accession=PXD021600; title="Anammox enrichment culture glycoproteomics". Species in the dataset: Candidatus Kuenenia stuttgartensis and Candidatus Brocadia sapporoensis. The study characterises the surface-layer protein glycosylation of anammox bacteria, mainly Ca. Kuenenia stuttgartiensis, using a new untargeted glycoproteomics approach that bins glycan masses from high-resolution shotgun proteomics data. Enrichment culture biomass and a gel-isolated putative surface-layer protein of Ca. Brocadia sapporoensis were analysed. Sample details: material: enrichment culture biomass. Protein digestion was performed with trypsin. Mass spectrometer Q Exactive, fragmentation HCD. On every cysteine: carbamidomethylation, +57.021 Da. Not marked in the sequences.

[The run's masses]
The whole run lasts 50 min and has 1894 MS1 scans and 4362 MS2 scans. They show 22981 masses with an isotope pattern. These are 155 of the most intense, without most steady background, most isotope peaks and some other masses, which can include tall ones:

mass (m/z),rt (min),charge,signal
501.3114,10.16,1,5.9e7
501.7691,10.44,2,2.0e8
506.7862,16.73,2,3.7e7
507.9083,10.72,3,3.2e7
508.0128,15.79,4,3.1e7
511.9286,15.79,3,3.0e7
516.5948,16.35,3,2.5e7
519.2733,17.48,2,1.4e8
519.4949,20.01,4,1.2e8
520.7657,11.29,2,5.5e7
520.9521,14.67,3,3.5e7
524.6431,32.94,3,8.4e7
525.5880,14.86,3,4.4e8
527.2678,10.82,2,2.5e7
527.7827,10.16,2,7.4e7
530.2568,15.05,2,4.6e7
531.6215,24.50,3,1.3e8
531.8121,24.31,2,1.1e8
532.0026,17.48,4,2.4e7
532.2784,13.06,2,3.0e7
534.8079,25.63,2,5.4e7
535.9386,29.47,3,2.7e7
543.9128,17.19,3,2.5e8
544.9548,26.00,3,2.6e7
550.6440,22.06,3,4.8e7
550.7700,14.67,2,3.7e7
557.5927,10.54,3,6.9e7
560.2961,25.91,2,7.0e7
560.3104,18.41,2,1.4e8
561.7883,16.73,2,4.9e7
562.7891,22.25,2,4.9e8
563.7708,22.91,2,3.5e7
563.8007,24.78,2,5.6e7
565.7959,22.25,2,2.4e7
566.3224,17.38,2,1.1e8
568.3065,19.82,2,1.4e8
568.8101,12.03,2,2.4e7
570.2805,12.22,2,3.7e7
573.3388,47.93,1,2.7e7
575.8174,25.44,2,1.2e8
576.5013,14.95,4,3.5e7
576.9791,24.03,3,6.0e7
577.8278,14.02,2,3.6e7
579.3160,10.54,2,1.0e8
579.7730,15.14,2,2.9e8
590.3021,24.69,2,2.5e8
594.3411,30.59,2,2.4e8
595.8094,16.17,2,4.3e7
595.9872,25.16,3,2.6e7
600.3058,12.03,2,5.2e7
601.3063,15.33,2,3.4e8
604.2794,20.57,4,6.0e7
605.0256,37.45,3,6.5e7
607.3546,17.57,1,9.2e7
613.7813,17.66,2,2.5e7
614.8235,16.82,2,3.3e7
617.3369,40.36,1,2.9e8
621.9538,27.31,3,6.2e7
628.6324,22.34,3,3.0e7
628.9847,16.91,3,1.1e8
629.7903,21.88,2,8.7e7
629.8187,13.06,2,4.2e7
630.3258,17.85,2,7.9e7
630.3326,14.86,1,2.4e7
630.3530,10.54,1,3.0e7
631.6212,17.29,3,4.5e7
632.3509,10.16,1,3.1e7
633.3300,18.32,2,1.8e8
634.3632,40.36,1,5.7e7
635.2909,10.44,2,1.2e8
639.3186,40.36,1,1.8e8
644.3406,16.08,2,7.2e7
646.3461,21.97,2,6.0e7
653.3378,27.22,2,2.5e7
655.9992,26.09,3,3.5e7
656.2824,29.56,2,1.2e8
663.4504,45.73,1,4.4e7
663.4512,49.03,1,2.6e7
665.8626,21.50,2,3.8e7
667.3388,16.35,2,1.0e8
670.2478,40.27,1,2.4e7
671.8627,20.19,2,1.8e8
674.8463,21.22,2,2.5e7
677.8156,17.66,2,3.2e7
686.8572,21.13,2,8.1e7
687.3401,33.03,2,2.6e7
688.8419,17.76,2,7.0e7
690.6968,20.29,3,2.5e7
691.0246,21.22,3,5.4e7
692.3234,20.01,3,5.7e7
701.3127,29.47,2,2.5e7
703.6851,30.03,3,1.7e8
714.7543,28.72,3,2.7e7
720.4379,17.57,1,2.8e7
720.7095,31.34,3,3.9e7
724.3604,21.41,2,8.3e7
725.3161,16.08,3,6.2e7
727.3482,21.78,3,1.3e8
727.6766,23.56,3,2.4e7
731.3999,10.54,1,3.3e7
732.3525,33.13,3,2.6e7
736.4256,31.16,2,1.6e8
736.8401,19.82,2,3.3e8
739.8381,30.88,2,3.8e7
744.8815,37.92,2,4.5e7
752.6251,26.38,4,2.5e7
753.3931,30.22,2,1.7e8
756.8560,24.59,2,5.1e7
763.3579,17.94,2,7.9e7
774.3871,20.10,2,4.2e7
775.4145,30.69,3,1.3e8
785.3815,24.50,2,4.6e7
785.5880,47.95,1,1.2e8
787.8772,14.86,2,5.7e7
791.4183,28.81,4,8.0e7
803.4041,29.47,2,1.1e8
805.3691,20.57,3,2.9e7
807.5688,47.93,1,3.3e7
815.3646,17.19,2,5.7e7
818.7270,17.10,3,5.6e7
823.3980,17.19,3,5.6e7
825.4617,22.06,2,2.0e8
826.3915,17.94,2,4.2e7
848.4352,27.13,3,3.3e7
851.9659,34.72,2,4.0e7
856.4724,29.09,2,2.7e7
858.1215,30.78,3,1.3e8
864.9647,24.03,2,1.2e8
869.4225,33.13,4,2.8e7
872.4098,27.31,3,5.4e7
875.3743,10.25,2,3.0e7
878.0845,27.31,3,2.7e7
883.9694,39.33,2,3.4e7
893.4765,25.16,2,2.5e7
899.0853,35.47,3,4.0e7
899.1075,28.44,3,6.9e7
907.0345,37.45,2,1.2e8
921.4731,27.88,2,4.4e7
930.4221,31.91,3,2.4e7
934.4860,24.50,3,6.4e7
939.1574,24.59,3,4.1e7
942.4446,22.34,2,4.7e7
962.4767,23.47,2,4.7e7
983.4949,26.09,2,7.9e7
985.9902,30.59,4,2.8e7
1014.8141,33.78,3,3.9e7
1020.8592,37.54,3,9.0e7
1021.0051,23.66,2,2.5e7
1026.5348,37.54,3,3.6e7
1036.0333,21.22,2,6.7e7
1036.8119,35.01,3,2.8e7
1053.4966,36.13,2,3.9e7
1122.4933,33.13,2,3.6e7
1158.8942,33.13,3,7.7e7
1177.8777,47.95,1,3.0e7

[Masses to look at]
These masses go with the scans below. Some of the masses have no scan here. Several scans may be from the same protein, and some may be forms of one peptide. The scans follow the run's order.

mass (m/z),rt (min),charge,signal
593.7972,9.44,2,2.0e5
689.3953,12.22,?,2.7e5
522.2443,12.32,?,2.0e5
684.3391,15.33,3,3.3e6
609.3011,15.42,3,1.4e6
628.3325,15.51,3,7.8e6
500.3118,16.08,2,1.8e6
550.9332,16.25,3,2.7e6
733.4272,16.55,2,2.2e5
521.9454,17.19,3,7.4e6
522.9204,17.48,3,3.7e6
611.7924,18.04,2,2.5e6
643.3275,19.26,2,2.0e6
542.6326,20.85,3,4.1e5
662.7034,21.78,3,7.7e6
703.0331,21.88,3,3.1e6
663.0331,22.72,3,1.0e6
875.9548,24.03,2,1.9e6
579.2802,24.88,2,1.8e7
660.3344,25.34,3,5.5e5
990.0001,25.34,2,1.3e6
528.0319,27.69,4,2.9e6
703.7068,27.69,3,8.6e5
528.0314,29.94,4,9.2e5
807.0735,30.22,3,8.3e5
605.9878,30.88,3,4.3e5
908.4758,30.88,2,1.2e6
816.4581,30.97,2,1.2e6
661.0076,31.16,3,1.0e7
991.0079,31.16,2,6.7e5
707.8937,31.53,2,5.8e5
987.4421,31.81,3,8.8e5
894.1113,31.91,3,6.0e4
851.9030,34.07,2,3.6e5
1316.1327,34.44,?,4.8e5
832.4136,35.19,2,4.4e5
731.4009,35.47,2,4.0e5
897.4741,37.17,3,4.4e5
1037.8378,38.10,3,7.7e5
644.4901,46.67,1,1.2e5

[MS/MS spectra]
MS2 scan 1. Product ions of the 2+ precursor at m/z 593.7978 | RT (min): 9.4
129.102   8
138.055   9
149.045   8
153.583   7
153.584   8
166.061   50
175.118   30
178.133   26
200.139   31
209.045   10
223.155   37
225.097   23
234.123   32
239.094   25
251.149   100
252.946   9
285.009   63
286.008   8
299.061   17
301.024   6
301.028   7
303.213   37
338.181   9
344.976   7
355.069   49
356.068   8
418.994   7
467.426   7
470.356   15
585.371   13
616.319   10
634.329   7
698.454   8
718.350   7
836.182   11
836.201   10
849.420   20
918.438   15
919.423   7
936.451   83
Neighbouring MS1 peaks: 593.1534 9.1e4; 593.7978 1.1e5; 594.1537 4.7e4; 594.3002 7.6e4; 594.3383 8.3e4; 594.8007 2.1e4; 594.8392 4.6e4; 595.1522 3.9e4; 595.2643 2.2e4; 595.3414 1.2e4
Best match: LHSNTW[Oxidation]EKR, probability 75% / another sequence or form, probability 25%
Protein: Hypothetical (Triheme) protein (KsCSTR_28140, Q1Q0T9, Kuenenia stuttgartiensis), if the peptide is right
Peak labels: 175.118 (y1), 303.213 (y2), 634.329 (y4), 849.420 (y6), 936.451 (y7), 251.149 (b2), 338.181 (b3), 616.319 (y4-H2O), 718.350 (y5-NH3), 918.438 (y7-H2O), 919.423 (y7-NH3), 223.155 (a2), 225.097 (int(HS))

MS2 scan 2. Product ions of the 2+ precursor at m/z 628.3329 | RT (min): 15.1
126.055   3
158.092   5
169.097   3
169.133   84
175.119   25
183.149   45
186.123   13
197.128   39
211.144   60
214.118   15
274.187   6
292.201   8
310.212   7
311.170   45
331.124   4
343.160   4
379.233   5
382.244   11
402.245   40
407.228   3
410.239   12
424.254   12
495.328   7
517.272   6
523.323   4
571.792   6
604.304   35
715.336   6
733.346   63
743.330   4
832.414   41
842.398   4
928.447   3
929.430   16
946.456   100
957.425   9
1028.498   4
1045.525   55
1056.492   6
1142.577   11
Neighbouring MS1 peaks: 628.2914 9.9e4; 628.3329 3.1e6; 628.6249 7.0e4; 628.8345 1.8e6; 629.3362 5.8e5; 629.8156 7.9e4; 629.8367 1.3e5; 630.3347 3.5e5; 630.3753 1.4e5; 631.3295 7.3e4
Best match: LPVNVESDQVR, probability 99%
Protein: SHSP domain-containing protein (kuste3991, Q1Q419, Kuenenia stuttgartiensis)
Peak labels: 175.119 (y1), 274.187 (y2), 402.245 (y3), 517.272 (y4), 604.304 (y5), 733.346 (y6), 832.414 (y7), 946.456 (y8), 1045.525 (y9), 1142.577 (y10), 571.792 (y10++), 211.144 (b2), 310.212 (b3), 424.254 (b4), 523.323 (b5), 158.092 (y1-NH3), 715.336 (y6-H2O), 928.447 (y8-H2O), 929.430 (y8-NH3), 1028.498 (y9-NH3), 292.201 (b3-H2O), 407.228 (b4-NH3), 183.149 (a2), 495.328 (a5), 169.133 (int(PV-CO)), 186.123 (int(VN-CO)), 197.128 (int(PV)), 214.118 (int(VN)), 311.170 (int(PVN)), 331.124 (int(SDQ)), 343.160 (int(NVE)), 410.239 (int(PVNV))

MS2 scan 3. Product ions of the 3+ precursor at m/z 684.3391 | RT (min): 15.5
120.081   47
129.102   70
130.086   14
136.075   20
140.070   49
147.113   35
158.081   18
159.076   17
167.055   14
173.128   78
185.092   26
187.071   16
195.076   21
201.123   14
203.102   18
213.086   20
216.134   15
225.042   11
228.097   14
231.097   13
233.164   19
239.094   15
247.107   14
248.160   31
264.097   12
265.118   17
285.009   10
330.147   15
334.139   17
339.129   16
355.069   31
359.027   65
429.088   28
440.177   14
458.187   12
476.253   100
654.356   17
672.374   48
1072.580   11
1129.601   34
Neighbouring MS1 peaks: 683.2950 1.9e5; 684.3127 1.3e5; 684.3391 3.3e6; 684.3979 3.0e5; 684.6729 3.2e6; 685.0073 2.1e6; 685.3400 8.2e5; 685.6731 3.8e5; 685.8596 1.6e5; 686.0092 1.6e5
Best match: ETSGTGEFIGGQSKPVPMTK, probability 90%
Protein: Transcription termination/antitermination protein NusG (nusG, Q1Q133, Kuenenia stuttgartiensis)
Peak labels: 147.113 (y1), 248.160 (y2), 476.253 (y4), 672.374 (y6), 1072.580 (y10), 1129.601 (y11), 231.097 (b2), 129.102 (y1-H2O), 130.086 (y1-NH3), 213.086 (b2-H2O), 458.187 (b5-H2O), 203.102 (a2), 330.147 (int(PMT)), 334.139 (int(GEF)), 120.081 (immonium F)

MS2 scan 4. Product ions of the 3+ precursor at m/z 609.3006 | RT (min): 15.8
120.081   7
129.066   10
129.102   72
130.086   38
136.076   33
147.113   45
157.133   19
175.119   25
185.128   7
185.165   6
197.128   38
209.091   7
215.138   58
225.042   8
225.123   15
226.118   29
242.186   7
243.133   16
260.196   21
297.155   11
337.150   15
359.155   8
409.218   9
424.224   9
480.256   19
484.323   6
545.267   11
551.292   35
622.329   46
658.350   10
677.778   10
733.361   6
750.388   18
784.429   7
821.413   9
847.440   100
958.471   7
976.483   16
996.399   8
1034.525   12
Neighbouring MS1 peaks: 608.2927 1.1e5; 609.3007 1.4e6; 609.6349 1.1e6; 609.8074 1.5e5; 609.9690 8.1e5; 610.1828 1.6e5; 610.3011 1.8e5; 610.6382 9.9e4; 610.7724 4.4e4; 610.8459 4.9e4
Best match: KDDHRDEDDIDLVIK, probability 90%
Protein: Hypothetical (Triheme) protein (KsCSTR_28140, Q1Q0T9, Kuenenia stuttgartiensis)
Peak labels: 147.113 (y1), 260.196 (y2), 359.155 (b3), 677.778 (b11++), 129.102 (y1-H2O), 130.086 (y1-NH3), 242.186 (y2-H2O), 226.118 (b2-H2O)
Probably mixed in: EIEPQAAASFR/2 at m/z 609.81, with 175.119 (y1), 243.133 (b2), 409.218 (y3), 480.256 (y4), 551.292 (y5), 622.329 (y6), 750.388 (y7), 847.440 (y8), 976.483 (y9)

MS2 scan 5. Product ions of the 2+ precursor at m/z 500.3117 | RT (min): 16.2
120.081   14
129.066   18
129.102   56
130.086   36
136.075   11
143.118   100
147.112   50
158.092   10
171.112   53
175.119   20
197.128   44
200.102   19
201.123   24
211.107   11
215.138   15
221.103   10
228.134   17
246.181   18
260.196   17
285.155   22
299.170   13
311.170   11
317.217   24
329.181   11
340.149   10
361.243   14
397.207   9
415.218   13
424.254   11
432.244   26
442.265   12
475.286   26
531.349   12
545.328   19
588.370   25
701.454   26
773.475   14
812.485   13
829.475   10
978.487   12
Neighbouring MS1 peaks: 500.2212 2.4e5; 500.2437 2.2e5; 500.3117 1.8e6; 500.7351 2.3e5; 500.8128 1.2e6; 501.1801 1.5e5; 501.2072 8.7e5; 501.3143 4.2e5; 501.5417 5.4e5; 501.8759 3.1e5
Best match: VAQLINTLK, probability 99%
Protein: Peptidylprolyl isomerase (surA, Q1PXC8, Kuenenia stuttgartiensis)
Peak labels: 147.112 (y1), 260.196 (y2), 361.243 (y3), 475.286 (y4), 588.370 (y5), 701.454 (y6), 171.112 (b2), 299.170 (b3), 129.102 (y1-H2O), 130.086 (y1-NH3), 812.485 (y7-NH3), 442.265 (y8-NH3++), 143.118 (a2), 197.128 (int(TL-H2O)), 200.102 (int(AQ)), 215.138 (int(TL)), 228.134 (int(IN)), 311.170 (int(INT-H2O)), 329.181 (int(INT))

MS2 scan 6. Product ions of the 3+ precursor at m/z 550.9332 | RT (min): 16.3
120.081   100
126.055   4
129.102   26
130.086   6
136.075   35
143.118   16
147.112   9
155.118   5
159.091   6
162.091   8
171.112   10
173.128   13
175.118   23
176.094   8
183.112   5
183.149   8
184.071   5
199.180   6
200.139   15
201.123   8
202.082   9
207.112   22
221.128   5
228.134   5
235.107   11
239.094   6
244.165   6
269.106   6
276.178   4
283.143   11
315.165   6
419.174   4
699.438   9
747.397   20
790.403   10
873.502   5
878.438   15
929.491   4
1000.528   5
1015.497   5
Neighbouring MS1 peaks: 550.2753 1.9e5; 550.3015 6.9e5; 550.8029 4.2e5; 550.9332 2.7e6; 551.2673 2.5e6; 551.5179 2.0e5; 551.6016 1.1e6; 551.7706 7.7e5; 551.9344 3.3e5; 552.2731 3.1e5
Best match: FSTVNSHMGTSLVDR, probability 90%
Protein: Putative hydroxylamine oxidoreductase hao (hao, Q1Q7J1, Kuenenia stuttgartiensis)
Peak labels: 175.118 (y1), 747.397 (y7), 878.438 (y8), 1015.497 (y9), 235.107 (b2), 207.112 (a2), 173.128 (int(TV-CO)), 183.112 (int(TV-H2O)), 184.071 (int(NS-H2O)), 201.123 (int(TV)), 202.082 (int(NS)), 269.106 (int(HM)), 315.165 (int(TVN)), 120.081 (immonium F)

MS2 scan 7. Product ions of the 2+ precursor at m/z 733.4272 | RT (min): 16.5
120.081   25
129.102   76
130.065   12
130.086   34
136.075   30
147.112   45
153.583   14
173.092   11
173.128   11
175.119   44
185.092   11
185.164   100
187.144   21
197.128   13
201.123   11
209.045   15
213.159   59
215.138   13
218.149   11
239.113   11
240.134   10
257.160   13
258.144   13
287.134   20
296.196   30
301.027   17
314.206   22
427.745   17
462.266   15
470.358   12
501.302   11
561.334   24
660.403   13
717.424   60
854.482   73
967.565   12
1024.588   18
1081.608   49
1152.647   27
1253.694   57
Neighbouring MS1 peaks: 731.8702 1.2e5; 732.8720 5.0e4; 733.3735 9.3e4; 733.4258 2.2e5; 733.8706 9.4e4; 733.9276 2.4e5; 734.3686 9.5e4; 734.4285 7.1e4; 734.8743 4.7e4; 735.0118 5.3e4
Best match: VITAGGIHGVVTSVR, probability 99%
Protein: Sec translocon accessory complex subunit YajC (KsCSTR_05340, Q1Q040, Kuenenia stuttgartiensis)
Peak labels: 175.119 (y1), 462.266 (y4), 561.334 (y5), 660.403 (y6), 717.424 (y7), 854.482 (y8), 427.745 (y8++), 967.565 (y9), 1024.588 (y10), 1081.608 (y11), 1152.647 (y12), 1253.694 (y13), 213.159 (b2), 314.206 (b3), 257.160 (y2-NH3), 296.196 (b3-H2O), 185.164 (a2), 173.092 (int(TA)), 173.128 (int(VT-CO)), 187.144 (int(IT-CO)), 197.128 (int(IT-H2O)), 201.123 (int(VT)), 215.138 (int(IT)), 287.134 (int(TAGG))

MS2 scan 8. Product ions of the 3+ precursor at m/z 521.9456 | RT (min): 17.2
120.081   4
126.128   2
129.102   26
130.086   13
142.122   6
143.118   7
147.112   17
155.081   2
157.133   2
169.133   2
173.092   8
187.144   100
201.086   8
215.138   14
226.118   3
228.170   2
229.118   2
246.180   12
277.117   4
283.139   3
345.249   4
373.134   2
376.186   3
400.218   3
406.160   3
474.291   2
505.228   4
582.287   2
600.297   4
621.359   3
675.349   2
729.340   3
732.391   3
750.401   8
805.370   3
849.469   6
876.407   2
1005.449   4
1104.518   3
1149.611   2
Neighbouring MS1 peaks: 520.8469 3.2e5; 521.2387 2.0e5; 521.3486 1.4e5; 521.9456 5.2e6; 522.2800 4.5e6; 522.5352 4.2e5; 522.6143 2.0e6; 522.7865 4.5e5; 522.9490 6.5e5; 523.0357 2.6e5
Best match: TLAEGDKVEFEVVK, probability 99%
Protein: DNA-binding transcriptional repressor (cspA, Q1Q6A7, Kuenenia stuttgartiensis)
Peak labels: 147.112 (y1), 246.180 (y2), 345.249 (y3), 474.291 (y4), 621.359 (y5), 750.401 (y6), 849.469 (y7), 1149.611 (y10), 675.349 (y12++), 215.138 (b2), 129.102 (y1-H2O), 130.086 (y1-NH3), 228.170 (y2-H2O), 732.391 (y6-H2O), 187.144 (a2), 173.092 (int(AE-CO)), 201.086 (int(AE)), 229.118 (int(VE)), 277.117 (int(EF)), 373.134 (int(AEGD)), 376.186 (int(VEF)), 400.218 (int(GDKV)), 406.160 (int(EFE)), 505.228 (int(VEFE)), 120.081 (immonium F)

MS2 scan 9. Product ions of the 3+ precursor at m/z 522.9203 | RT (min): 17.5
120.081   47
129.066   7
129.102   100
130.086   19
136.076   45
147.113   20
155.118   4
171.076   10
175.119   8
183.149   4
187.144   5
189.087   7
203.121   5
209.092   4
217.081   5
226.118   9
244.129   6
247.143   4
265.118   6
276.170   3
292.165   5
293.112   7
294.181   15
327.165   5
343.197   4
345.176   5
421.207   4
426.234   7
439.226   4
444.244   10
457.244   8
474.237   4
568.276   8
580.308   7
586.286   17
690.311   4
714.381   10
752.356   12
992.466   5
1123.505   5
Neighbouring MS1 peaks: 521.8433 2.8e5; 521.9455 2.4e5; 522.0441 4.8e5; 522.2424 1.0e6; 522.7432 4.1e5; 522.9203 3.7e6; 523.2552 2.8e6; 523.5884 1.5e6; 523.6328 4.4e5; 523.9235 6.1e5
Best match: TDKVMDYKEYFK, probability 99%
Protein: Hypothetical (Triheme) protein (KsCSTR_28140, Q1Q0T9, Kuenenia stuttgartiensis)
Peak labels: 147.113 (y1), 294.181 (y2), 457.244 (y3), 586.286 (y4), 714.381 (y5), 439.226 (y6++), 992.466 (y7), 1123.505 (y8), 217.081 (b2), 345.176 (b3), 444.244 (b4), 690.311 (b6), 129.102 (y1-H2O), 130.086 (y1-NH3), 276.170 (y2-H2O), 568.276 (y4-H2O), 327.165 (b3-H2O), 426.234 (b4-H2O), 189.087 (a2), 244.129 (int(DK)), 265.118 (int(EY-CO)), 292.165 (int(YK)), 293.112 (int(EY)), 343.197 (int(DKV)), 421.207 (int(YKE)), 474.237 (int(DKVM)), 120.081 (immonium F), 136.076 (immonium Y)

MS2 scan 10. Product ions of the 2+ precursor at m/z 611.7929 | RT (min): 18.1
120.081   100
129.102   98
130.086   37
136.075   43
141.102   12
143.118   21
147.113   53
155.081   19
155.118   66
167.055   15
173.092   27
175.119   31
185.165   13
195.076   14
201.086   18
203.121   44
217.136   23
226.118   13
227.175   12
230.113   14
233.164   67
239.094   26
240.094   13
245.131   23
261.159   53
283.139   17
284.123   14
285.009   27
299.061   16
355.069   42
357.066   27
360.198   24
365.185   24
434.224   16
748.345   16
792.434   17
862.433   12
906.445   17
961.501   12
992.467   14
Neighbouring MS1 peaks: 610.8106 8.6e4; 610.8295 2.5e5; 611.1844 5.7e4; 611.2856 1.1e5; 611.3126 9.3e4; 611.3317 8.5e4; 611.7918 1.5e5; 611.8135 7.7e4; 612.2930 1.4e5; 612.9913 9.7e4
Best match: VMDYKEYFK, probability 90%
Protein: Hypothetical (Triheme) protein (KsCSTR_28140, Q1Q0T9, Kuenenia stuttgartiensis)
Peak labels: 147.113 (y1), 992.467 (y7), 129.102 (y1-H2O), 130.086 (y1-NH3), 748.345 (b6-H2O), 203.121 (a2), 120.081 (immonium F), 136.075 (immonium Y)

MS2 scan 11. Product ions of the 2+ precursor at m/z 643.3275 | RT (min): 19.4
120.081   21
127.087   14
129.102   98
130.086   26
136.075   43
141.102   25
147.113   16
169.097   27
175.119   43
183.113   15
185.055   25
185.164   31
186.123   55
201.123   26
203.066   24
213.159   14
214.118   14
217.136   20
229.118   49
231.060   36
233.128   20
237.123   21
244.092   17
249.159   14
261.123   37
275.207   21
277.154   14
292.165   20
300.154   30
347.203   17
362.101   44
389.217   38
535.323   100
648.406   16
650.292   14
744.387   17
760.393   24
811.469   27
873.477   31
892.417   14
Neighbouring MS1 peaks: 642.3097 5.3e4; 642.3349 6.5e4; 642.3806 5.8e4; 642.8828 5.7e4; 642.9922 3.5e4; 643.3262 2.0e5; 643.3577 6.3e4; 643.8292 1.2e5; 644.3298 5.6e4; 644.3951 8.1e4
Best match: DDMLYLPYKK, probability 99%
Protein: Hypothetical (Triheme) protein (KsCSTR_28140, Q1Q0T9, Kuenenia stuttgartiensis)
Peak labels: 147.113 (y1), 275.207 (y2), 535.323 (y4), 648.406 (y5), 811.469 (y6), 231.060 (b2), 362.101 (b3), 129.102 (y1-H2O), 130.086 (y1-NH3), 203.066 (a2), 389.217 (int(PYK)), 136.075 (immonium Y)

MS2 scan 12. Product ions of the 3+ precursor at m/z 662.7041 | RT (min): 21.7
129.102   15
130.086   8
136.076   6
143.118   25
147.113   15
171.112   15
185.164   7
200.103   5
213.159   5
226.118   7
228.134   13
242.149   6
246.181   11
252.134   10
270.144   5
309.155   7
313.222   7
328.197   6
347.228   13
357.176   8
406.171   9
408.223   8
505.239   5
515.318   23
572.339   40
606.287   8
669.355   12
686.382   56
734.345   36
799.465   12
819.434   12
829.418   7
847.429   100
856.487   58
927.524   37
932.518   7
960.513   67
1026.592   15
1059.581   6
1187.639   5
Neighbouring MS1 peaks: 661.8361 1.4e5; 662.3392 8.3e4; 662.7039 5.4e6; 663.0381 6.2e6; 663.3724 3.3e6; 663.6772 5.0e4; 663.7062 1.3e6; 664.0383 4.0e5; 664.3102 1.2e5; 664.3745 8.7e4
Best match: KAQYDAGLIVAGINGPATVK, probability 99%
Protein: Hypothetical (Triheme) protein (KsCSTR_28140, Q1Q0T9, Kuenenia stuttgartiensis)
Peak labels: 147.113 (y1), 246.181 (y2), 347.228 (y3), 515.318 (y5), 572.339 (y6), 686.382 (y7), 799.465 (y8), 856.487 (y9), 927.524 (y10), 1026.592 (y11), 328.197 (b3), 606.287 (b5), 734.345 (b7), 847.429 (b8), 960.513 (b9), 1059.581 (b10), 1187.639 (b12), 129.102 (y1-H2O), 130.086 (y1-NH3), 669.355 (y7-NH3), 829.418 (b8-H2O), 819.434 (a8), 932.518 (a9), 143.118 (int(GL-CO)), 171.112 (int(GL)), 185.164 (int(IV-CO)), 200.103 (int(AQ)), 213.159 (int(IV)), 226.118 (int(GPA)), 228.134 (int(IN)), 242.149 (int(AGL)), 252.134 (int(PAT-H2O)), 270.144 (int(PAT)), 357.176 (int(DAGL)), 136.076 (immonium Y)

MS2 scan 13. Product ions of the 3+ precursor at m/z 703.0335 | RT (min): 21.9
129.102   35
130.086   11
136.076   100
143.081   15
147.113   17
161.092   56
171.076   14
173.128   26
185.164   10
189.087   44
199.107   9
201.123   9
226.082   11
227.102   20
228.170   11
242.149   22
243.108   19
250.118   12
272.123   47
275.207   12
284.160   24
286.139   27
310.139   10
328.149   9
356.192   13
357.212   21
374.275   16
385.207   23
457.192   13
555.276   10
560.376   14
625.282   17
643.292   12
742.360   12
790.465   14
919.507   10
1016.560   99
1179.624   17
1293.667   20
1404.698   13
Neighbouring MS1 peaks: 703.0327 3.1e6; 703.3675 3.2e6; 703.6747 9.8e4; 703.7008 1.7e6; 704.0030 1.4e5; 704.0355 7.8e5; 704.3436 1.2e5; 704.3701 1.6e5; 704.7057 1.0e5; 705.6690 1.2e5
Best match: TSIGDVIQNYPETESVVKK, probability 99%
Protein: DUF1858 domain-containing protein (kuste2773, Q1Q0K3, Kuenenia stuttgartiensis)
Peak labels: 147.113 (y1), 275.207 (y2), 374.275 (y3), 560.376 (y5), 790.465 (y7), 919.507 (y8), 1016.560 (y9), 1179.624 (y10), 1293.667 (y11), 189.087 (b2), 129.102 (y1-H2O), 130.086 (y1-NH3), 1404.698 (y12-NH3), 171.076 (b2-H2O), 284.160 (b3-H2O), 555.276 (b6-H2O), 161.092 (a2), 173.128 (int(SI-CO)), 199.107 (int(PE-CO)), 201.123 (int(SI)), 227.102 (int(PE)), 228.170 (int(VK)), 242.149 (int(IQ)), 243.108 (int(QN)), 272.123 (int(GDV)), 286.139 (int(IGD)), 310.139 (int(PET-H2O)), 328.149 (int(PET)), 356.192 (int(IQN)), 385.207 (int(IGDV)), 457.192 (int(PETE)), 643.292 (int(PETESV)), 136.076 (immonium Y)

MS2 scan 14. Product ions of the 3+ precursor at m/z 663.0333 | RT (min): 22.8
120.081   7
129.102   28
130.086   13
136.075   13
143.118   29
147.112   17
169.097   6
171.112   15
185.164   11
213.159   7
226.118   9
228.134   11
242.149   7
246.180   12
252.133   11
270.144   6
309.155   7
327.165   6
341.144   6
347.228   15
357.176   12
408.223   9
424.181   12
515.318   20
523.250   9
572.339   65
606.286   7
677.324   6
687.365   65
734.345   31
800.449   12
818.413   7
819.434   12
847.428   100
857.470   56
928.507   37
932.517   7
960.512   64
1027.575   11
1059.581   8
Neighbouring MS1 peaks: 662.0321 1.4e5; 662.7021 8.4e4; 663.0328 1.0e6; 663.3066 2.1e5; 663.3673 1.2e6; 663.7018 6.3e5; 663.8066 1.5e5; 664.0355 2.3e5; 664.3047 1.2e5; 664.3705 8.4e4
Against scan 12, this peptide measures about 0.99 Da heavier. Recurring here: scan 12's b8, b9, b10, y1, y2, y3, y5 and y6. Shifted by that mass: that scan's y7 to 687.365, y8 to 800.449, y9 to 857.470, y10 to 928.507, y11 to 1027.575.
Best match: KAQYDAGLIVAGIN[Deamidated]GPATVK, probability 99%
Protein: Hypothetical (Triheme) protein (KsCSTR_28140, Q1Q0T9, Kuenenia stuttgartiensis)
Peak labels: 147.112 (y1), 246.180 (y2), 347.228 (y3), 515.318 (y5), 572.339 (y6), 687.365 (y7), 800.449 (y8), 857.470 (y9), 928.507 (y10), 1027.575 (y11), 606.286 (b5), 677.324 (b6), 734.345 (b7), 847.428 (b8), 960.512 (b9), 1059.581 (b10), 129.102 (y1-H2O), 130.086 (y1-NH3), 819.434 (a8), 932.517 (a9), 143.118 (int(GL-CO)), 169.097 (int(PA)), 171.112 (int(GL)), 185.164 (int(IV-CO)), 213.159 (int(IV)), 226.118 (int(GPA)), 228.134 (int(VAG)), 242.149 (int(AGL)), 252.133 (int(PAT-H2O)), 270.144 (int(PAT)), 327.165 (int(GPAT)), 341.144 (int(N[Deamidated]GPA)), 357.176 (int(DAGL)), 136.075 (immonium Y)

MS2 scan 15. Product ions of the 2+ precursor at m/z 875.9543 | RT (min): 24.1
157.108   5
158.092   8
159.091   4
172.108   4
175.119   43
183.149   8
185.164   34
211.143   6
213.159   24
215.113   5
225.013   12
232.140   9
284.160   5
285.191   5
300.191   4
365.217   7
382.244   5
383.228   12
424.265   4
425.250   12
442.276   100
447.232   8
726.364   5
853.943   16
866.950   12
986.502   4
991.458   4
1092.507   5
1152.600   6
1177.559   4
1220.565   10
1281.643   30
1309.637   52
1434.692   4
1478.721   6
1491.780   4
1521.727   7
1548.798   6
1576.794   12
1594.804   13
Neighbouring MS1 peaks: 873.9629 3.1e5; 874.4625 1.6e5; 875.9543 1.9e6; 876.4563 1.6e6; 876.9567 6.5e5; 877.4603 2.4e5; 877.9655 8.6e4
Best match: RVVSIGSTVADEM[Oxidation]KSR, probability 30% / another sequence or form, probability 70%
Protein: Multifunctional fusion protein (secF, A0A6G7GKN5, Kuenenia stuttgartiensis), if the peptide is right
Peak labels: 175.119 (y1), 1309.637 (y12), 1594.804 (y15), 442.276 (b4), 1576.794 (b15), 157.108 (y1-H2O), 158.092 (y1-NH3), 1478.721 (y14-NH3), 424.265 (b4-H2O), 425.250 (b4-NH3), 1548.798 (a15), 866.950 (prec-H2O++), 300.191 (int(VSI))

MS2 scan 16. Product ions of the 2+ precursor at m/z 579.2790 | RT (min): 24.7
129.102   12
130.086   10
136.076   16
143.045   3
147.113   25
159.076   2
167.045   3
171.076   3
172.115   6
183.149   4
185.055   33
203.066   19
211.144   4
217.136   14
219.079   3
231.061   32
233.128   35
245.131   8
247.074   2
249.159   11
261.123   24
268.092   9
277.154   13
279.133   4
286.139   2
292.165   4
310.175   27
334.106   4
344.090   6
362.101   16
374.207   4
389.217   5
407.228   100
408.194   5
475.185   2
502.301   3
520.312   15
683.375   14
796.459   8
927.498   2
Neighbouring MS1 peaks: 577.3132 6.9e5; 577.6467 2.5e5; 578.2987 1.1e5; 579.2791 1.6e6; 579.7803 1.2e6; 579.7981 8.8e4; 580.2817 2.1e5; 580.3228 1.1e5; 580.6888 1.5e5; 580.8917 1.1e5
Against scan 11, the neutral mass is about 128.10 Da lighter. Recurring here: that scan's b2, b3 and y1. Shifted by that mass: scan 11's y4 to 407.228 (y3 here), y5 to 520.312 (y4 here), y6 to 683.375 (y5 here).
Best match: DDMLYLPYK, probability 99%
Protein: Hypothetical (Triheme) protein (KsCSTR_28140, Q1Q0T9, Kuenenia stuttgartiensis)
Peak labels: 147.113 (y1), 310.175 (y2), 407.228 (y3), 520.312 (y4), 683.375 (y5), 796.459 (y6), 927.498 (y7), 231.061 (b2), 362.101 (b3), 475.185 (b4), 129.102 (y1-H2O), 130.086 (y1-NH3), 292.165 (y2-H2O), 389.217 (y3-H2O), 502.301 (y4-H2O), 344.090 (b3-H2O), 203.066 (a2), 334.106 (a3), 183.149 (int(LP-CO)), 211.144 (int(LP)), 217.136 (int(ML-CO)), 219.079 (int(DM-CO)), 233.128 (int(PY-CO)), 245.131 (int(ML)), 247.074 (int(DM)), 249.159 (int(LY-CO)), 261.123 (int(PY)), 277.154 (int(LY)), 374.207 (int(YLP)), 408.194 (int(MLY)), 136.076 (immonium Y)

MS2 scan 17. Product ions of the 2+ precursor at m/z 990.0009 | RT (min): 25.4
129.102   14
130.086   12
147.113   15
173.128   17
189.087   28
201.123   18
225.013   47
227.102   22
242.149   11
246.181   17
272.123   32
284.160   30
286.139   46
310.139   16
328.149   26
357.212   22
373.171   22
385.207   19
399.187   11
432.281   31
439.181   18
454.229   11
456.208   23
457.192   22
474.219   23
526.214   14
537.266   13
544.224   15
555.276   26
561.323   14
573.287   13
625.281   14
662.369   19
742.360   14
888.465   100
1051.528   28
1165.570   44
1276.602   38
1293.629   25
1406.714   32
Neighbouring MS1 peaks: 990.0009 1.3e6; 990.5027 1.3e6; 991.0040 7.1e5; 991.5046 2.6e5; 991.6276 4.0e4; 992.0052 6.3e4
Against scan 13, the neutral mass is about 128.09 Da lighter. Recurring here: scan 13's b2 and y1. Moved by the same mass: scan 13's y3 to 246.181 (y2 here), y5 to 432.281 (y4 here), y7 to 662.369 (y6 here), y9 to 888.465 (y8 here), y10 to 1051.528 (y9 here).
Best match: TSIGDVIQNYPETESVVK, probability 99%
Protein: DUF1858 domain-containing protein (kuste2773, Q1Q0K3, Kuenenia stuttgartiensis)
Peak labels: 147.113 (y1), 246.181 (y2), 432.281 (y4), 561.323 (y5), 662.369 (y6), 888.465 (y8), 1051.528 (y9), 1165.570 (y10), 1293.629 (y11), 1406.714 (y12), 189.087 (b2), 474.219 (b5), 573.287 (b6), 129.102 (y1-H2O), 130.086 (y1-NH3), 1276.602 (y11-NH3), 284.160 (b3-H2O), 456.208 (b5-H2O), 555.276 (b6-H2O), 173.128 (int(SI-CO)), 201.123 (int(SI)), 227.102 (int(PE)), 242.149 (int(IQ)), 272.123 (int(GDV)), 286.139 (int(IGD)), 310.139 (int(PET-H2O)), 328.149 (int(PET)), 373.171 (int(SIGD)), 385.207 (int(IGDV)), 457.192 (int(PETE)), 544.224 (int(PETES))

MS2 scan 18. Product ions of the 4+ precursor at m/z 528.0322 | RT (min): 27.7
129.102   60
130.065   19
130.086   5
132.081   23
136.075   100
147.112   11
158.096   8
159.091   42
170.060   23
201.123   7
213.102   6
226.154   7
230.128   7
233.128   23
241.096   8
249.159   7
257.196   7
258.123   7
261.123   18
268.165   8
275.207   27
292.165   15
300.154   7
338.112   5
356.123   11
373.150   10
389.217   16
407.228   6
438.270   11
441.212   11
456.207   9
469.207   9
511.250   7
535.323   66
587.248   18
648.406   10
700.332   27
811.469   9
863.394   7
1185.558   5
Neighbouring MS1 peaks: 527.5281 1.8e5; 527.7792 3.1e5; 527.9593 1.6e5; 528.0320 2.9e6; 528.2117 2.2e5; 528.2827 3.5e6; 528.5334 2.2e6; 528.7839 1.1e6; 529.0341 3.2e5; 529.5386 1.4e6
Against scan 11, this peptide measures about 823.46 Da heavier. Recurring here: that scan's y1, y2, y4, y5 and y6. Shifted by that mass: that scan's b3 to 1185.558 (b10 here).
Best match: WADILPKDDMLYLPYKK, probability 99%
Protein: Hypothetical (Triheme) protein (KsCSTR_28140, Q1Q0T9, Kuenenia stuttgartiensis)
Peak labels: 147.112 (y1), 275.207 (y2), 438.270 (y3), 535.323 (y4), 268.165 (y4++), 648.406 (y5), 811.469 (y6), 258.123 (b2), 373.150 (b3), 1185.558 (b10), 129.102 (y1-H2O), 130.086 (y1-NH3), 257.196 (y2-H2O), 230.128 (a2), 226.154 (int(PK)), 233.128 (int(PY-CO)), 261.123 (int(PY)), 292.165 (int(YK)), 300.154 (int(ADI)), 389.217 (int(PYK)), 456.207 (int(PKDD)), 587.248 (int(PKDDM)), 700.332 (int(PKDDML)), 136.075 (immonium Y), 159.091 (immonium W)

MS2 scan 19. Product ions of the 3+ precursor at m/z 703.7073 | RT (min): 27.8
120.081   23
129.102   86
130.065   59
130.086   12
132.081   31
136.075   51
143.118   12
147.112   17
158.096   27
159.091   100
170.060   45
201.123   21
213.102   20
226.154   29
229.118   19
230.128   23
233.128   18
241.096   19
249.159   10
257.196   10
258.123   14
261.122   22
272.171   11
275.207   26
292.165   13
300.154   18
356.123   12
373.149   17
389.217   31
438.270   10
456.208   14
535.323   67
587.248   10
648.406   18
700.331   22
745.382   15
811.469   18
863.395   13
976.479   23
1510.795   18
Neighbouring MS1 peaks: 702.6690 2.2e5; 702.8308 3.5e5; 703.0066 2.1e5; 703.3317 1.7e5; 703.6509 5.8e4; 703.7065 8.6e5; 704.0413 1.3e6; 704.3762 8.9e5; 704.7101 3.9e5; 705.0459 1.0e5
The same neutral mass as scan 18, at another charge and at about the same time. Shared peaks include scan 18's b2, b3, y1, y2, y3, y4, y5 and y6.
Best match: WADILPKDDMLYLPYKK, probability 99%
Protein: Hypothetical (Triheme) protein (KsCSTR_28140, Q1Q0T9, Kuenenia stuttgartiensis)
Peak labels: 147.112 (y1), 275.207 (y2), 438.270 (y3), 535.323 (y4), 648.406 (y5), 811.469 (y6), 1510.795 (y12), 258.123 (b2), 373.149 (b3), 129.102 (y1-H2O), 130.086 (y1-NH3), 257.196 (y2-H2O), 230.128 (a2), 300.154 (int(ADI)), 389.217 (int(PYK)), 456.208 (int(PKDD)), 587.248 (int(PKDDM)), 700.331 (int(PKDDML)), 136.075 (immonium Y), 159.091 (immonium W)

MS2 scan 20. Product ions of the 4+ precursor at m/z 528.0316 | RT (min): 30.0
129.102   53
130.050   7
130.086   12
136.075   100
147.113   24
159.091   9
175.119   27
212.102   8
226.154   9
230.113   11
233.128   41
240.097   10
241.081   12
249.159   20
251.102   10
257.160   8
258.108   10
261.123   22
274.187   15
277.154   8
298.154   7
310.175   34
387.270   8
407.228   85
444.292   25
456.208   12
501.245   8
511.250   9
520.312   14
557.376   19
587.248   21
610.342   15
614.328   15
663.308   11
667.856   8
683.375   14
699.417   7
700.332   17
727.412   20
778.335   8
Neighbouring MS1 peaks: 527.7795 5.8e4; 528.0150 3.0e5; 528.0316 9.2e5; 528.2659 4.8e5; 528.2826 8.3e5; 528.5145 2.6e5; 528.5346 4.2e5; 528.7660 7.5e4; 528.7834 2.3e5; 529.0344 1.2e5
Relative to scan 16, the neutral mass is about 951.55 Da heavier. Shared peaks include scan 16's y1, y2, y3, y4 and y5.
Best match: KWADILPKDDMLYLPYK, probability 99%
Protein: Hypothetical (Triheme) protein (KsCSTR_28140, Q1Q0T9, Kuenenia stuttgartiensis)
Peak labels: 147.113 (y1), 310.175 (y2), 407.228 (y3), 520.312 (y4), 683.375 (y5), 501.245 (b4), 614.328 (b5), 727.412 (b6), 129.102 (y1-H2O), 130.086 (y1-NH3), 298.154 (b2-NH3), 699.417 (a6), 226.154 (int(PK)), 233.128 (int(PY-CO)), 249.159 (int(LY-CO)), 261.123 (int(PY)), 277.154 (int(LY)), 456.208 (int(PKDD)), 587.248 (int(PKDDM)), 700.332 (int(PKDDML)), 136.075 (immonium Y), 159.091 (immonium W)

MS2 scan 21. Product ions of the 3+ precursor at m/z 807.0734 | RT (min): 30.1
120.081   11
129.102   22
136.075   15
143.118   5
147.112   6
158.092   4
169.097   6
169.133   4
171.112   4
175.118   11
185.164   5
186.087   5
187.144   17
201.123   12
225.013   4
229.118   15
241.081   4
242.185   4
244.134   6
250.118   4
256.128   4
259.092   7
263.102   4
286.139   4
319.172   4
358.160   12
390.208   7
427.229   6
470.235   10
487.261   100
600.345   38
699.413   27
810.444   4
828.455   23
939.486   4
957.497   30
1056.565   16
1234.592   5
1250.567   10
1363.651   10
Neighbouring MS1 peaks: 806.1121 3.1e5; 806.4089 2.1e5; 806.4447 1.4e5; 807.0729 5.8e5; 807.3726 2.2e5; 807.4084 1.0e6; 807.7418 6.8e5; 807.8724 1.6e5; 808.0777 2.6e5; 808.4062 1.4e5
Best match: IKEGPFENYDGIVEEVLPASGR, probability 98%
Protein: Transcription termination/antitermination protein NusG (nusG, Q1Q133, Kuenenia stuttgartiensis)
Peak labels: 175.118 (y1), 319.172 (y3), 390.208 (y4), 487.261 (y5), 244.134 (y5++), 600.345 (y6), 699.413 (y7), 828.455 (y8), 957.497 (y9), 1056.565 (y10), 242.185 (b2), 1250.567 (b11), 1363.651 (b12), 158.092 (y1-NH3), 470.235 (y5-NH3), 810.444 (y8-H2O), 939.486 (y9-H2O), 143.118 (int(GI-CO)), 169.097 (int(PA)), 171.112 (int(GI)), 201.123 (int(VE-CO)), 229.118 (int(VE)), 241.081 (int(EE-H2O)), 256.128 (int(PAS)), 259.092 (int(EE)), 286.139 (int(DGI)), 358.160 (int(VEE)), 120.081 (immonium F), 136.075 (immonium Y)

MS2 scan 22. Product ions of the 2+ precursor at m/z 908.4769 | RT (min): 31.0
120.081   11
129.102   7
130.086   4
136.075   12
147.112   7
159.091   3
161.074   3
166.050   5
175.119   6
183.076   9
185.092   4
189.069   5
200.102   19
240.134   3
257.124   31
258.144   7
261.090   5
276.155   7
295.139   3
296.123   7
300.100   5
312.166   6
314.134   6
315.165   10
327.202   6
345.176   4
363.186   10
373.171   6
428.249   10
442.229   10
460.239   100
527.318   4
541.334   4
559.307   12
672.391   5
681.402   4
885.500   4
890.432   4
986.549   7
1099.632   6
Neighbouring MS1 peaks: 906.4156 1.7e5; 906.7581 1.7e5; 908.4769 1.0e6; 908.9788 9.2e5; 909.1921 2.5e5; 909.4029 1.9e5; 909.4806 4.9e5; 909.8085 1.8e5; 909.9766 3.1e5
Best match: AQGMESLITNVLVPSEK, probability 99%
Protein: Transcription termination/antitermination protein NusG (nusG, Q1Q133, Kuenenia stuttgartiensis)
Peak labels: 147.112 (y1), 276.155 (y2), 363.186 (y3), 460.239 (y4), 559.307 (y5), 672.391 (y6), 885.500 (y8), 986.549 (y9), 1099.632 (y10), 200.102 (b2), 257.124 (b3), 129.102 (y1-H2O), 130.086 (y1-NH3), 258.144 (y2-H2O), 345.176 (y3-H2O), 442.229 (y4-H2O), 183.076 (b2-NH3), 161.074 (int(GM-CO)), 185.092 (int(PS)), 189.069 (int(GM)), 261.090 (int(ME)), 296.123 (int(PSE-H2O)), 314.134 (int(PSE)), 315.165 (int(TNV)), 327.202 (int(NVL)), 428.249 (int(ITNV))

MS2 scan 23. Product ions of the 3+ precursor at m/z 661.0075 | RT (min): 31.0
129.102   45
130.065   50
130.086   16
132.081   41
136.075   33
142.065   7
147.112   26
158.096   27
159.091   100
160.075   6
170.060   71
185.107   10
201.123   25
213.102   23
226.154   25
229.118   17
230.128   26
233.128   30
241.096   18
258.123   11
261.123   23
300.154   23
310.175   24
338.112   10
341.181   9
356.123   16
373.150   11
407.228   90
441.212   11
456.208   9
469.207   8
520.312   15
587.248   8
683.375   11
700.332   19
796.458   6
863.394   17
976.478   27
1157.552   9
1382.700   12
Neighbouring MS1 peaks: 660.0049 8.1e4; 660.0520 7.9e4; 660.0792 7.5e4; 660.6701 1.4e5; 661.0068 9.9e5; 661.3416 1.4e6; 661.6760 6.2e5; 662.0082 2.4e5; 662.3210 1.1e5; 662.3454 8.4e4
Relative to scan 20, the neutral mass is about 128.10 Da lighter. The peaks in common include scan 20's y1, y2, y3, y4 and y5. Moved by the same mass: that scan's b4 to 373.150 (b3 here).
Best match: WADILPKDDMLYLPYK, probability 99%
Protein: Hypothetical (Triheme) protein (KsCSTR_28140, Q1Q0T9, Kuenenia stuttgartiensis)
Peak labels: 147.112 (y1), 310.175 (y2), 407.228 (y3), 520.312 (y4), 683.375 (y5), 796.458 (y6), 1157.552 (y9), 1382.700 (y11), 258.123 (b2), 373.150 (b3), 129.102 (y1-H2O), 130.086 (y1-NH3), 230.128 (a2), 201.123 (int(DI-CO)), 226.154 (int(PK)), 229.118 (int(DI)), 233.128 (int(PY-CO)), 261.123 (int(PY)), 300.154 (int(ADI)), 341.181 (int(PKD)), 456.208 (int(PKDD)), 587.248 (int(PKDDM)), 700.332 (int(PKDDML)), 136.075 (immonium Y), 159.091 (immonium W)

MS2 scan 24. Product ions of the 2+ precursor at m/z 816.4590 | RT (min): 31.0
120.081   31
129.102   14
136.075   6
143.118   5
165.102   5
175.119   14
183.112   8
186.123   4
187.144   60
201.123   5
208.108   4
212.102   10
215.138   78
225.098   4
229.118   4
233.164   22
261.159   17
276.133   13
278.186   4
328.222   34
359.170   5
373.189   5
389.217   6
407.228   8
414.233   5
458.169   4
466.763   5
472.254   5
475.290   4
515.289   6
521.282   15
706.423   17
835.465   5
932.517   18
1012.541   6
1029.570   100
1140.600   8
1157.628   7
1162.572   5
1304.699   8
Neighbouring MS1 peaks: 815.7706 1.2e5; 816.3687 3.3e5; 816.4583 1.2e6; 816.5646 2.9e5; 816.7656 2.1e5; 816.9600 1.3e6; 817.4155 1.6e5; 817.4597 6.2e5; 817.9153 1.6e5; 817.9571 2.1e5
Best match: TILFQPPEGTFIIR, probability 99%
Protein: Uncharacterized protein (KsCSTR_22530, Q1Q3E3, Kuenenia stuttgartiensis)
Peak labels: 175.119 (y1), 706.423 (y6), 835.465 (y7), 932.517 (y8), 466.763 (y8++), 1029.570 (y9), 515.289 (y9++), 1157.628 (y10), 1304.699 (y11), 215.138 (b2), 328.222 (b3), 475.290 (b4), 1012.541 (y9-NH3), 1140.600 (y10-NH3), 187.144 (a2), 233.164 (int(LF-CO)), 261.159 (int(LF)), 276.133 (int(FQ)), 389.217 (int(LFQ)), 120.081 (immonium F)

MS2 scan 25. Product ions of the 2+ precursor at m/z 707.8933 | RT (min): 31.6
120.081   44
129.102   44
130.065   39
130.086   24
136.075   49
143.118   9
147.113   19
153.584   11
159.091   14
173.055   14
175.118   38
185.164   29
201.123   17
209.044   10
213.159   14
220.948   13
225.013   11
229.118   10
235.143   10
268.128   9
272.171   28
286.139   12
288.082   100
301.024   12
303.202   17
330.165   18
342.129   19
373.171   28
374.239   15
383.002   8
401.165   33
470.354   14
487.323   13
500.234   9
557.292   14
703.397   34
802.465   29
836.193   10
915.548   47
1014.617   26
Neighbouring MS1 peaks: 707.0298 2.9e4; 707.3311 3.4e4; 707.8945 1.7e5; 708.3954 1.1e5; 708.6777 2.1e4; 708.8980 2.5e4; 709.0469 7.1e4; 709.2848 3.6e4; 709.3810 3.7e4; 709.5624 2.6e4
Best match: DGDLVLVSELAGVK, probability 99%
Protein: SHSP domain-containing protein (kuste3991, Q1Q419, Kuenenia stuttgartiensis)
Peak labels: 147.113 (y1), 303.202 (y3), 374.239 (y4), 487.323 (y5), 703.397 (y7), 802.465 (y8), 915.548 (y9), 1014.617 (y10), 173.055 (b2), 288.082 (b3), 401.165 (b4), 500.234 (b5), 129.102 (y1-H2O), 130.086 (y1-NH3), 373.171 (a4), 185.164 (int(LV-CO)), 201.123 (int(DL-CO)), 213.159 (int(LV)), 229.118 (int(DL)), 286.139 (int(GDL)), 330.165 (int(SEL))

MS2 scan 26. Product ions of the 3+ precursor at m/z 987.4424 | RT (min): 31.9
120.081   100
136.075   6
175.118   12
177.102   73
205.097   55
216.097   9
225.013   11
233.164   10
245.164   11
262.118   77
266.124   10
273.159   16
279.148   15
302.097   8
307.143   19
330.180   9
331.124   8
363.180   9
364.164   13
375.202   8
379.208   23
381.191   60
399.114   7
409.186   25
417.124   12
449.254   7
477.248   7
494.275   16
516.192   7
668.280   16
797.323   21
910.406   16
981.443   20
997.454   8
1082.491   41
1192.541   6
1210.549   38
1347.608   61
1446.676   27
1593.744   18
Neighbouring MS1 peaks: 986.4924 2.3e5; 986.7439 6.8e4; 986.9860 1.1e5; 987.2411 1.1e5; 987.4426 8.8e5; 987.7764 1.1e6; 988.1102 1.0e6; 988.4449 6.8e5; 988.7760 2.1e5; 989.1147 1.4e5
Best match: GFGFISQDN[Deamidated]GEDVFVHQTAIECEGFR, probability 80% / GFGFISQDNGEDVFVHQTAIECEGFR via the M+1 peak, probability 5% / another sequence or form, probability 15%
The 1 Da shift has two readings: isotope or deamidation.
Protein: DNA-binding transcriptional repressor (cspA, Q1Q6A7, Kuenenia stuttgartiensis)
Peak labels under the best match: 175.118 (y1), 379.208 (y3), 668.280 (y5), 797.323 (y6), 910.406 (y7), 981.443 (y8), 1082.491 (y9), 1210.549 (y10), 1347.608 (y11), 1446.676 (y12), 1593.744 (y13), 997.454 (y17++), 205.097 (b2), 262.118 (b3), 409.186 (b4), 1192.541 (y10-H2O), 177.102 (a2), 381.191 (a4), 216.097 (int(SQ)), 266.124 (int(HQ)), 302.097 (int(N[Deamidated]GE)), 331.124 (int(SQD)), 417.124 (int(DN[Deamidated]GE)), 120.081 (immonium F)

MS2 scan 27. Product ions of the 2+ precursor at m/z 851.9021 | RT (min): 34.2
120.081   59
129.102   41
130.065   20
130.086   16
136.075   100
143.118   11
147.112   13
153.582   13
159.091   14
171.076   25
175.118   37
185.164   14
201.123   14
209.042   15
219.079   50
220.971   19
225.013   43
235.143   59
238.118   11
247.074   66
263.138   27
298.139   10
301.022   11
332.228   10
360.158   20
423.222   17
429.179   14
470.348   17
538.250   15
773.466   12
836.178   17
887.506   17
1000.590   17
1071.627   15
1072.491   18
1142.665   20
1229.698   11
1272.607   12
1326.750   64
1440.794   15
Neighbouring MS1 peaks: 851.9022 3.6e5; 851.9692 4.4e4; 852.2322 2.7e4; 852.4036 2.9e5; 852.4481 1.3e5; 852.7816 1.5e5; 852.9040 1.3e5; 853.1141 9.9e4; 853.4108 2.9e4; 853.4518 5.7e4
Best match: DMLASIGSNLYDFEK, probability 99%
Protein: Peptidylprolyl isomerase (surA, Q1PXC8, Kuenenia stuttgartiensis)
Peak labels: 147.112 (y1), 423.222 (y3), 538.250 (y4), 1072.491 (y9), 1272.607 (y11), 247.074 (b2), 360.158 (b3), 129.102 (y1-H2O), 130.086 (y1-NH3), 219.079 (a2), 120.081 (immonium F), 136.075 (immonium Y)
Probably mixed in: YVNPSAAINSLLVWR/2 at m/z 851.97, with 175.118 (y1), 263.138 (b2), 773.466 (y6), 887.506 (y7), 1000.590 (y8), 1071.627 (y9), 1142.665 (y10), 1229.698 (y11), 1326.750 (y12), 1440.794 (y13)

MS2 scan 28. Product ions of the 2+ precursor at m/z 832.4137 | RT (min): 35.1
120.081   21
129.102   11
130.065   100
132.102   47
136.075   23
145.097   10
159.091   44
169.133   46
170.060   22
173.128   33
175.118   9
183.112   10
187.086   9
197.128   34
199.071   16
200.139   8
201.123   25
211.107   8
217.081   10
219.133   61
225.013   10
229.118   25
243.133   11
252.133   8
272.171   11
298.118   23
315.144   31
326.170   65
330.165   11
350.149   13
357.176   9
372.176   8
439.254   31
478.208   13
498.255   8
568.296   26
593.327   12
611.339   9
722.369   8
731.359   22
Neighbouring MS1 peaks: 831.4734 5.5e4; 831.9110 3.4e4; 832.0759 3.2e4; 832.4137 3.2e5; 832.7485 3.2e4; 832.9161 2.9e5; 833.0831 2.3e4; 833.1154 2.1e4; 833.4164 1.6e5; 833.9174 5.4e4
Best match: ATPVELEYWQVESI, probability 90%
Protein: Transcription termination/antitermination protein NusG (nusG, Q1Q133, Kuenenia stuttgartiensis)
Peak labels: 132.102 (y1), 219.133 (y2), 498.255 (b5), 611.339 (b6), 201.123 (y2-H2O), 330.165 (y3-H2O), 252.133 (b3-H2O), 593.327 (b6-H2O), 722.369 (b7-H2O), 145.097 (a2), 326.170 (int(PVE)), 357.176 (int(QVE)), 372.176 (int(ELE)), 439.254 (int(PVEL)), 478.208 (int(YWQ)), 568.296 (int(PVELE)), 731.359 (int(PVELEY)), 136.075 (immonium Y), 159.091 (immonium W)

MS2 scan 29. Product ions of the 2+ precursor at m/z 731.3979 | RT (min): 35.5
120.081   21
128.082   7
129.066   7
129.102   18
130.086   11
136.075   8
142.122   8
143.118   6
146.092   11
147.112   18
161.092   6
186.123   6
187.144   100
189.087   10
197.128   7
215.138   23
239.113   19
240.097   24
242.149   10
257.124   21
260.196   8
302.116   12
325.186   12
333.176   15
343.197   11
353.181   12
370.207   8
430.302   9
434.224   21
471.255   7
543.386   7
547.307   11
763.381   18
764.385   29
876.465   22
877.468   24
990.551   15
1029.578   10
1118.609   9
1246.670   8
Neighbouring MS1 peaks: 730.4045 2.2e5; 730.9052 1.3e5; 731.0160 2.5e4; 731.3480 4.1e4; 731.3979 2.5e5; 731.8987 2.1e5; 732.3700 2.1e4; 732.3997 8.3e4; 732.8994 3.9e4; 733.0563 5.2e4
Best match: STMLDEEILGLLK, probability 90%
Protein: Peptidylprolyl isomerase (surA, Q1PXC8, Kuenenia stuttgartiensis)
Peak labels: 147.112 (y1), 260.196 (y2), 430.302 (y4), 543.386 (y5), 1029.578 (y9), 189.087 (b2), 129.102 (y1-H2O), 130.086 (y1-NH3), 302.116 (b3-H2O), 161.092 (a2)

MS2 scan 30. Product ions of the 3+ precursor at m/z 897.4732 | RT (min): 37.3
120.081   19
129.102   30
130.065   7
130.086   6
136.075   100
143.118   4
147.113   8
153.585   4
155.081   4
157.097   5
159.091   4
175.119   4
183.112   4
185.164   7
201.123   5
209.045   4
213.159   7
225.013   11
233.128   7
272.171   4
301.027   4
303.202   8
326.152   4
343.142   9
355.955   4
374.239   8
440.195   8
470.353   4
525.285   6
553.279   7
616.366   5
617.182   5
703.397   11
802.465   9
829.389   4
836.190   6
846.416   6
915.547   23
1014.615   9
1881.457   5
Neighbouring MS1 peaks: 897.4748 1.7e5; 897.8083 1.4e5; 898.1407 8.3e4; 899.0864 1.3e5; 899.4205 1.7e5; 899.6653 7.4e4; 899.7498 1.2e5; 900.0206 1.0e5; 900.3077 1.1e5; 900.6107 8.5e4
Relative to scan 25, the neutral mass is about 1275.63 Da heavier. Recurring here: that scan's y1, y3, y4, y7, y8, y9 and y10.
Best match: GVYPPMNIFEKDGDLVLVSELAGVK, probability 90%
Protein: SHSP domain-containing protein (kuste3991, Q1Q419, Kuenenia stuttgartiensis)
Peak labels: 147.113 (y1), 303.202 (y3), 374.239 (y4), 616.366 (y6), 703.397 (y7), 802.465 (y8), 915.547 (y9), 1014.615 (y10), 157.097 (b2), 130.086 (y1-NH3), 129.102 (a2), 185.164 (int(LV-CO)), 213.159 (int(LV)), 326.152 (int(PPM)), 343.142 (int(PMN)), 440.195 (int(PPMN)), 553.279 (int(PPMNI)), 120.081 (immonium F), 136.075 (immonium Y)

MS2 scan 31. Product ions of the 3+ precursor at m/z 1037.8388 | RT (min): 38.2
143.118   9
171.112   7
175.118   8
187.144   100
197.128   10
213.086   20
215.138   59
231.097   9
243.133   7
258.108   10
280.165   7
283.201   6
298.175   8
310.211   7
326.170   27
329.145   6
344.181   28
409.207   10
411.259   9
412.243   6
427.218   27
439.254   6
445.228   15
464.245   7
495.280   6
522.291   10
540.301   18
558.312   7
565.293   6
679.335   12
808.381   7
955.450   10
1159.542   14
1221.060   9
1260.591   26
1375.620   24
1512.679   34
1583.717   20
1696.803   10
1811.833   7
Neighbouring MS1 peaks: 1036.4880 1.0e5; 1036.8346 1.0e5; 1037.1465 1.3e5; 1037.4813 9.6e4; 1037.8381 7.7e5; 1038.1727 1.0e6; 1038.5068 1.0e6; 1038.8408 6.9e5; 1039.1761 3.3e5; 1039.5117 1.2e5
Best match: TLETLLGLQEAMDLAHDTGFFENTTTSR, probability 99%
Protein: SHSP domain-containing protein (kuste3991, Q1Q419, Kuenenia stuttgartiensis)
Peak labels: 175.118 (y1), 464.245 (y4), 565.293 (y5), 679.335 (y6), 808.381 (y7), 955.450 (y8), 1159.542 (y10), 1260.591 (y11), 1375.620 (y12), 1512.679 (y13), 1583.717 (y14), 1696.803 (y15), 1811.833 (y16), 1221.060 (y22++), 215.138 (b2), 344.181 (b3), 445.228 (b4), 558.312 (b5), 197.128 (b2-H2O), 326.170 (b3-H2O), 427.218 (b4-H2O), 540.301 (b5-H2O), 187.144 (a2), 143.118 (int(LG-CO)), 171.112 (int(LG)), 213.086 (int(ET-H2O)), 231.097 (int(ET)), 243.133 (int(LE)), 258.108 (int(QE)), 329.145 (int(QEA))

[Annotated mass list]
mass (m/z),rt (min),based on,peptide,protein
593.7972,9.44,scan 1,LHSNTW[Oxidation]EKR (uncertain),"Hypothetical (Triheme) protein (Q1Q0T9), if the peptide is right"
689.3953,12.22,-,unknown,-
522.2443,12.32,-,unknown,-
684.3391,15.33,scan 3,ETSGTGEFIGGQSKPVPMTK,nusG
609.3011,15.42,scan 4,KDDHRDEDDIDLVIK,Hypothetical (Triheme) protein (Q1Q0T9)
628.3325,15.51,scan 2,LPVNVESDQVR,SHSP domain-containing protein (Q1Q419)
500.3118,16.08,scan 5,VAQLINTLK,surA
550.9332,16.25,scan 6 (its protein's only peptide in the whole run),FSTVNSHMGTSLVDR,hao (rests on one peptide)
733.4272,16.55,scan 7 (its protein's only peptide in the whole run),VITAGGIHGVVTSVR,Sec translocon accessory complex subunit YajC (Q1Q040) (rests on one peptide)
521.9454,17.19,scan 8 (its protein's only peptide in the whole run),TLAEGDKVEFEVVK,cspA (rests on one peptide)
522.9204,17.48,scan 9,TDKVMDYKEYFK,Hypothetical (Triheme) protein (Q1Q0T9)
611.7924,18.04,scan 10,VMDYKEYFK,Hypothetical (Triheme) protein (Q1Q0T9)
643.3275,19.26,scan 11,DDMLYLPYKK,Hypothetical (Triheme) protein (Q1Q0T9)
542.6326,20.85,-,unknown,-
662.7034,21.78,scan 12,KAQYDAGLIVAGINGPATVK,Hypothetical (Triheme) protein (Q1Q0T9)
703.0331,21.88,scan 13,TSIGDVIQNYPETESVVKK,DUF1858 domain-containing protein (Q1Q0K3)
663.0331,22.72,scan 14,KAQYDAGLIVAGIN[Deamidated]GPATVK,Hypothetical (Triheme) protein (Q1Q0T9)
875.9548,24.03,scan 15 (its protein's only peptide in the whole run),RVVSIGSTVADEM[Oxidation]KSR (only a guess),"secF, if the peptide is right (rests on one peptide)"
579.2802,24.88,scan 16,DDMLYLPYK,Hypothetical (Triheme) protein (Q1Q0T9)
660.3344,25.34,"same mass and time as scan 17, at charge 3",TSIGDVIQNYPETESVVK,DUF1858 domain-containing protein (Q1Q0K3)
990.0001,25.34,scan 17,TSIGDVIQNYPETESVVK,DUF1858 domain-containing protein (Q1Q0K3)
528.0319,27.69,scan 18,WADILPKDDMLYLPYKK,Hypothetical (Triheme) protein (Q1Q0T9)
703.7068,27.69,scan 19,WADILPKDDMLYLPYKK,Hypothetical (Triheme) protein (Q1Q0T9)
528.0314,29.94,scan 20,KWADILPKDDMLYLPYK,Hypothetical (Triheme) protein (Q1Q0T9)
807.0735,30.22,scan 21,IKEGPFENYDGIVEEVLPASGR,nusG
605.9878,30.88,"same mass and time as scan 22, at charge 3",AQGMESLITNVLVPSEK,nusG
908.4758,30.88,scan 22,AQGMESLITNVLVPSEK,nusG
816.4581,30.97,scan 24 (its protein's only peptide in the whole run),TILFQPPEGTFIIR,Uncharacterized protein (Q1Q3E3) (rests on one peptide)
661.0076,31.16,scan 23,WADILPKDDMLYLPYK,Hypothetical (Triheme) protein (Q1Q0T9)
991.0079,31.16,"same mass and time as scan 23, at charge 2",WADILPKDDMLYLPYK,Hypothetical (Triheme) protein (Q1Q0T9)
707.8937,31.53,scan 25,DGDLVLVSELAGVK,SHSP domain-containing protein (Q1Q419)
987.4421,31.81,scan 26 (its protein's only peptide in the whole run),GFGFISQDN[Deamidated]GEDVFVHQTAIECEGFR (uncertain),cspA (rests on one peptide)
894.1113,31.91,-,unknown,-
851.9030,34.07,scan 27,DMLASIGSNLYDFEK,surA
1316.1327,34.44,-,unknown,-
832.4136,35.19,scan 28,ATPVELEYWQVESI,nusG
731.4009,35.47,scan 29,STMLDEEILGLLK,surA
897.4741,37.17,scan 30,GVYPPMNIFEKDGDLVLVSELAGVK,SHSP domain-containing protein (Q1Q419)
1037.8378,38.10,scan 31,TLETLLGLQEAMDLAHDTGFFENTTTSR,SHSP domain-containing protein (Q1Q419)
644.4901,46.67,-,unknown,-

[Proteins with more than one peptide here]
- Scans 2, 25, 30 and 31: 4 peptides of SHSP domain-containing protein (kuste3991, Q1Q419, Kuenenia stuttgartiensis). These scans cover residues 7-59 and 104-114 of its 140 residues.
- Scans 3, 21, 22 and 28: 4 peptides of Transcription termination/antitermination protein NusG (nusG, Q1Q133, Kuenenia stuttgartiensis). These scans cover residues 28-44, 87-106, 137-158 and 169-182 of its 182 residues.
- Scans 4, 9, 10, 11, 12, 14, 16, 18, 19, 20 and 23: 9 peptides of Hypothetical (Triheme) protein (KsCSTR_28140, Q1Q0T9, Kuenenia stuttgartiensis). These scans cover residues 143-162, 182-208 and 217-234 of its 236 residues. Scan 1 may belong here too.
- Scans 5, 27 and 29: 3 peptides of Peptidylprolyl isomerase (surA, Q1PXC8, Kuenenia stuttgartiensis). These scans cover residues 118-132, 190-198 and 287-299 of its 311 residues.
- Scans 8 and 26: 2 peptides of DNA-binding transcriptional repressor (cspA, Q1Q6A7, Kuenenia stuttgartiensis). These scans cover residues 14-53 of its 66 residues.
- Scans 13 and 17: 2 peptides of DUF1858 domain-containing protein (kuste2773, Q1Q0K3, Kuenenia stuttgartiensis). These scans cover residues 31-49 of its 93 residues.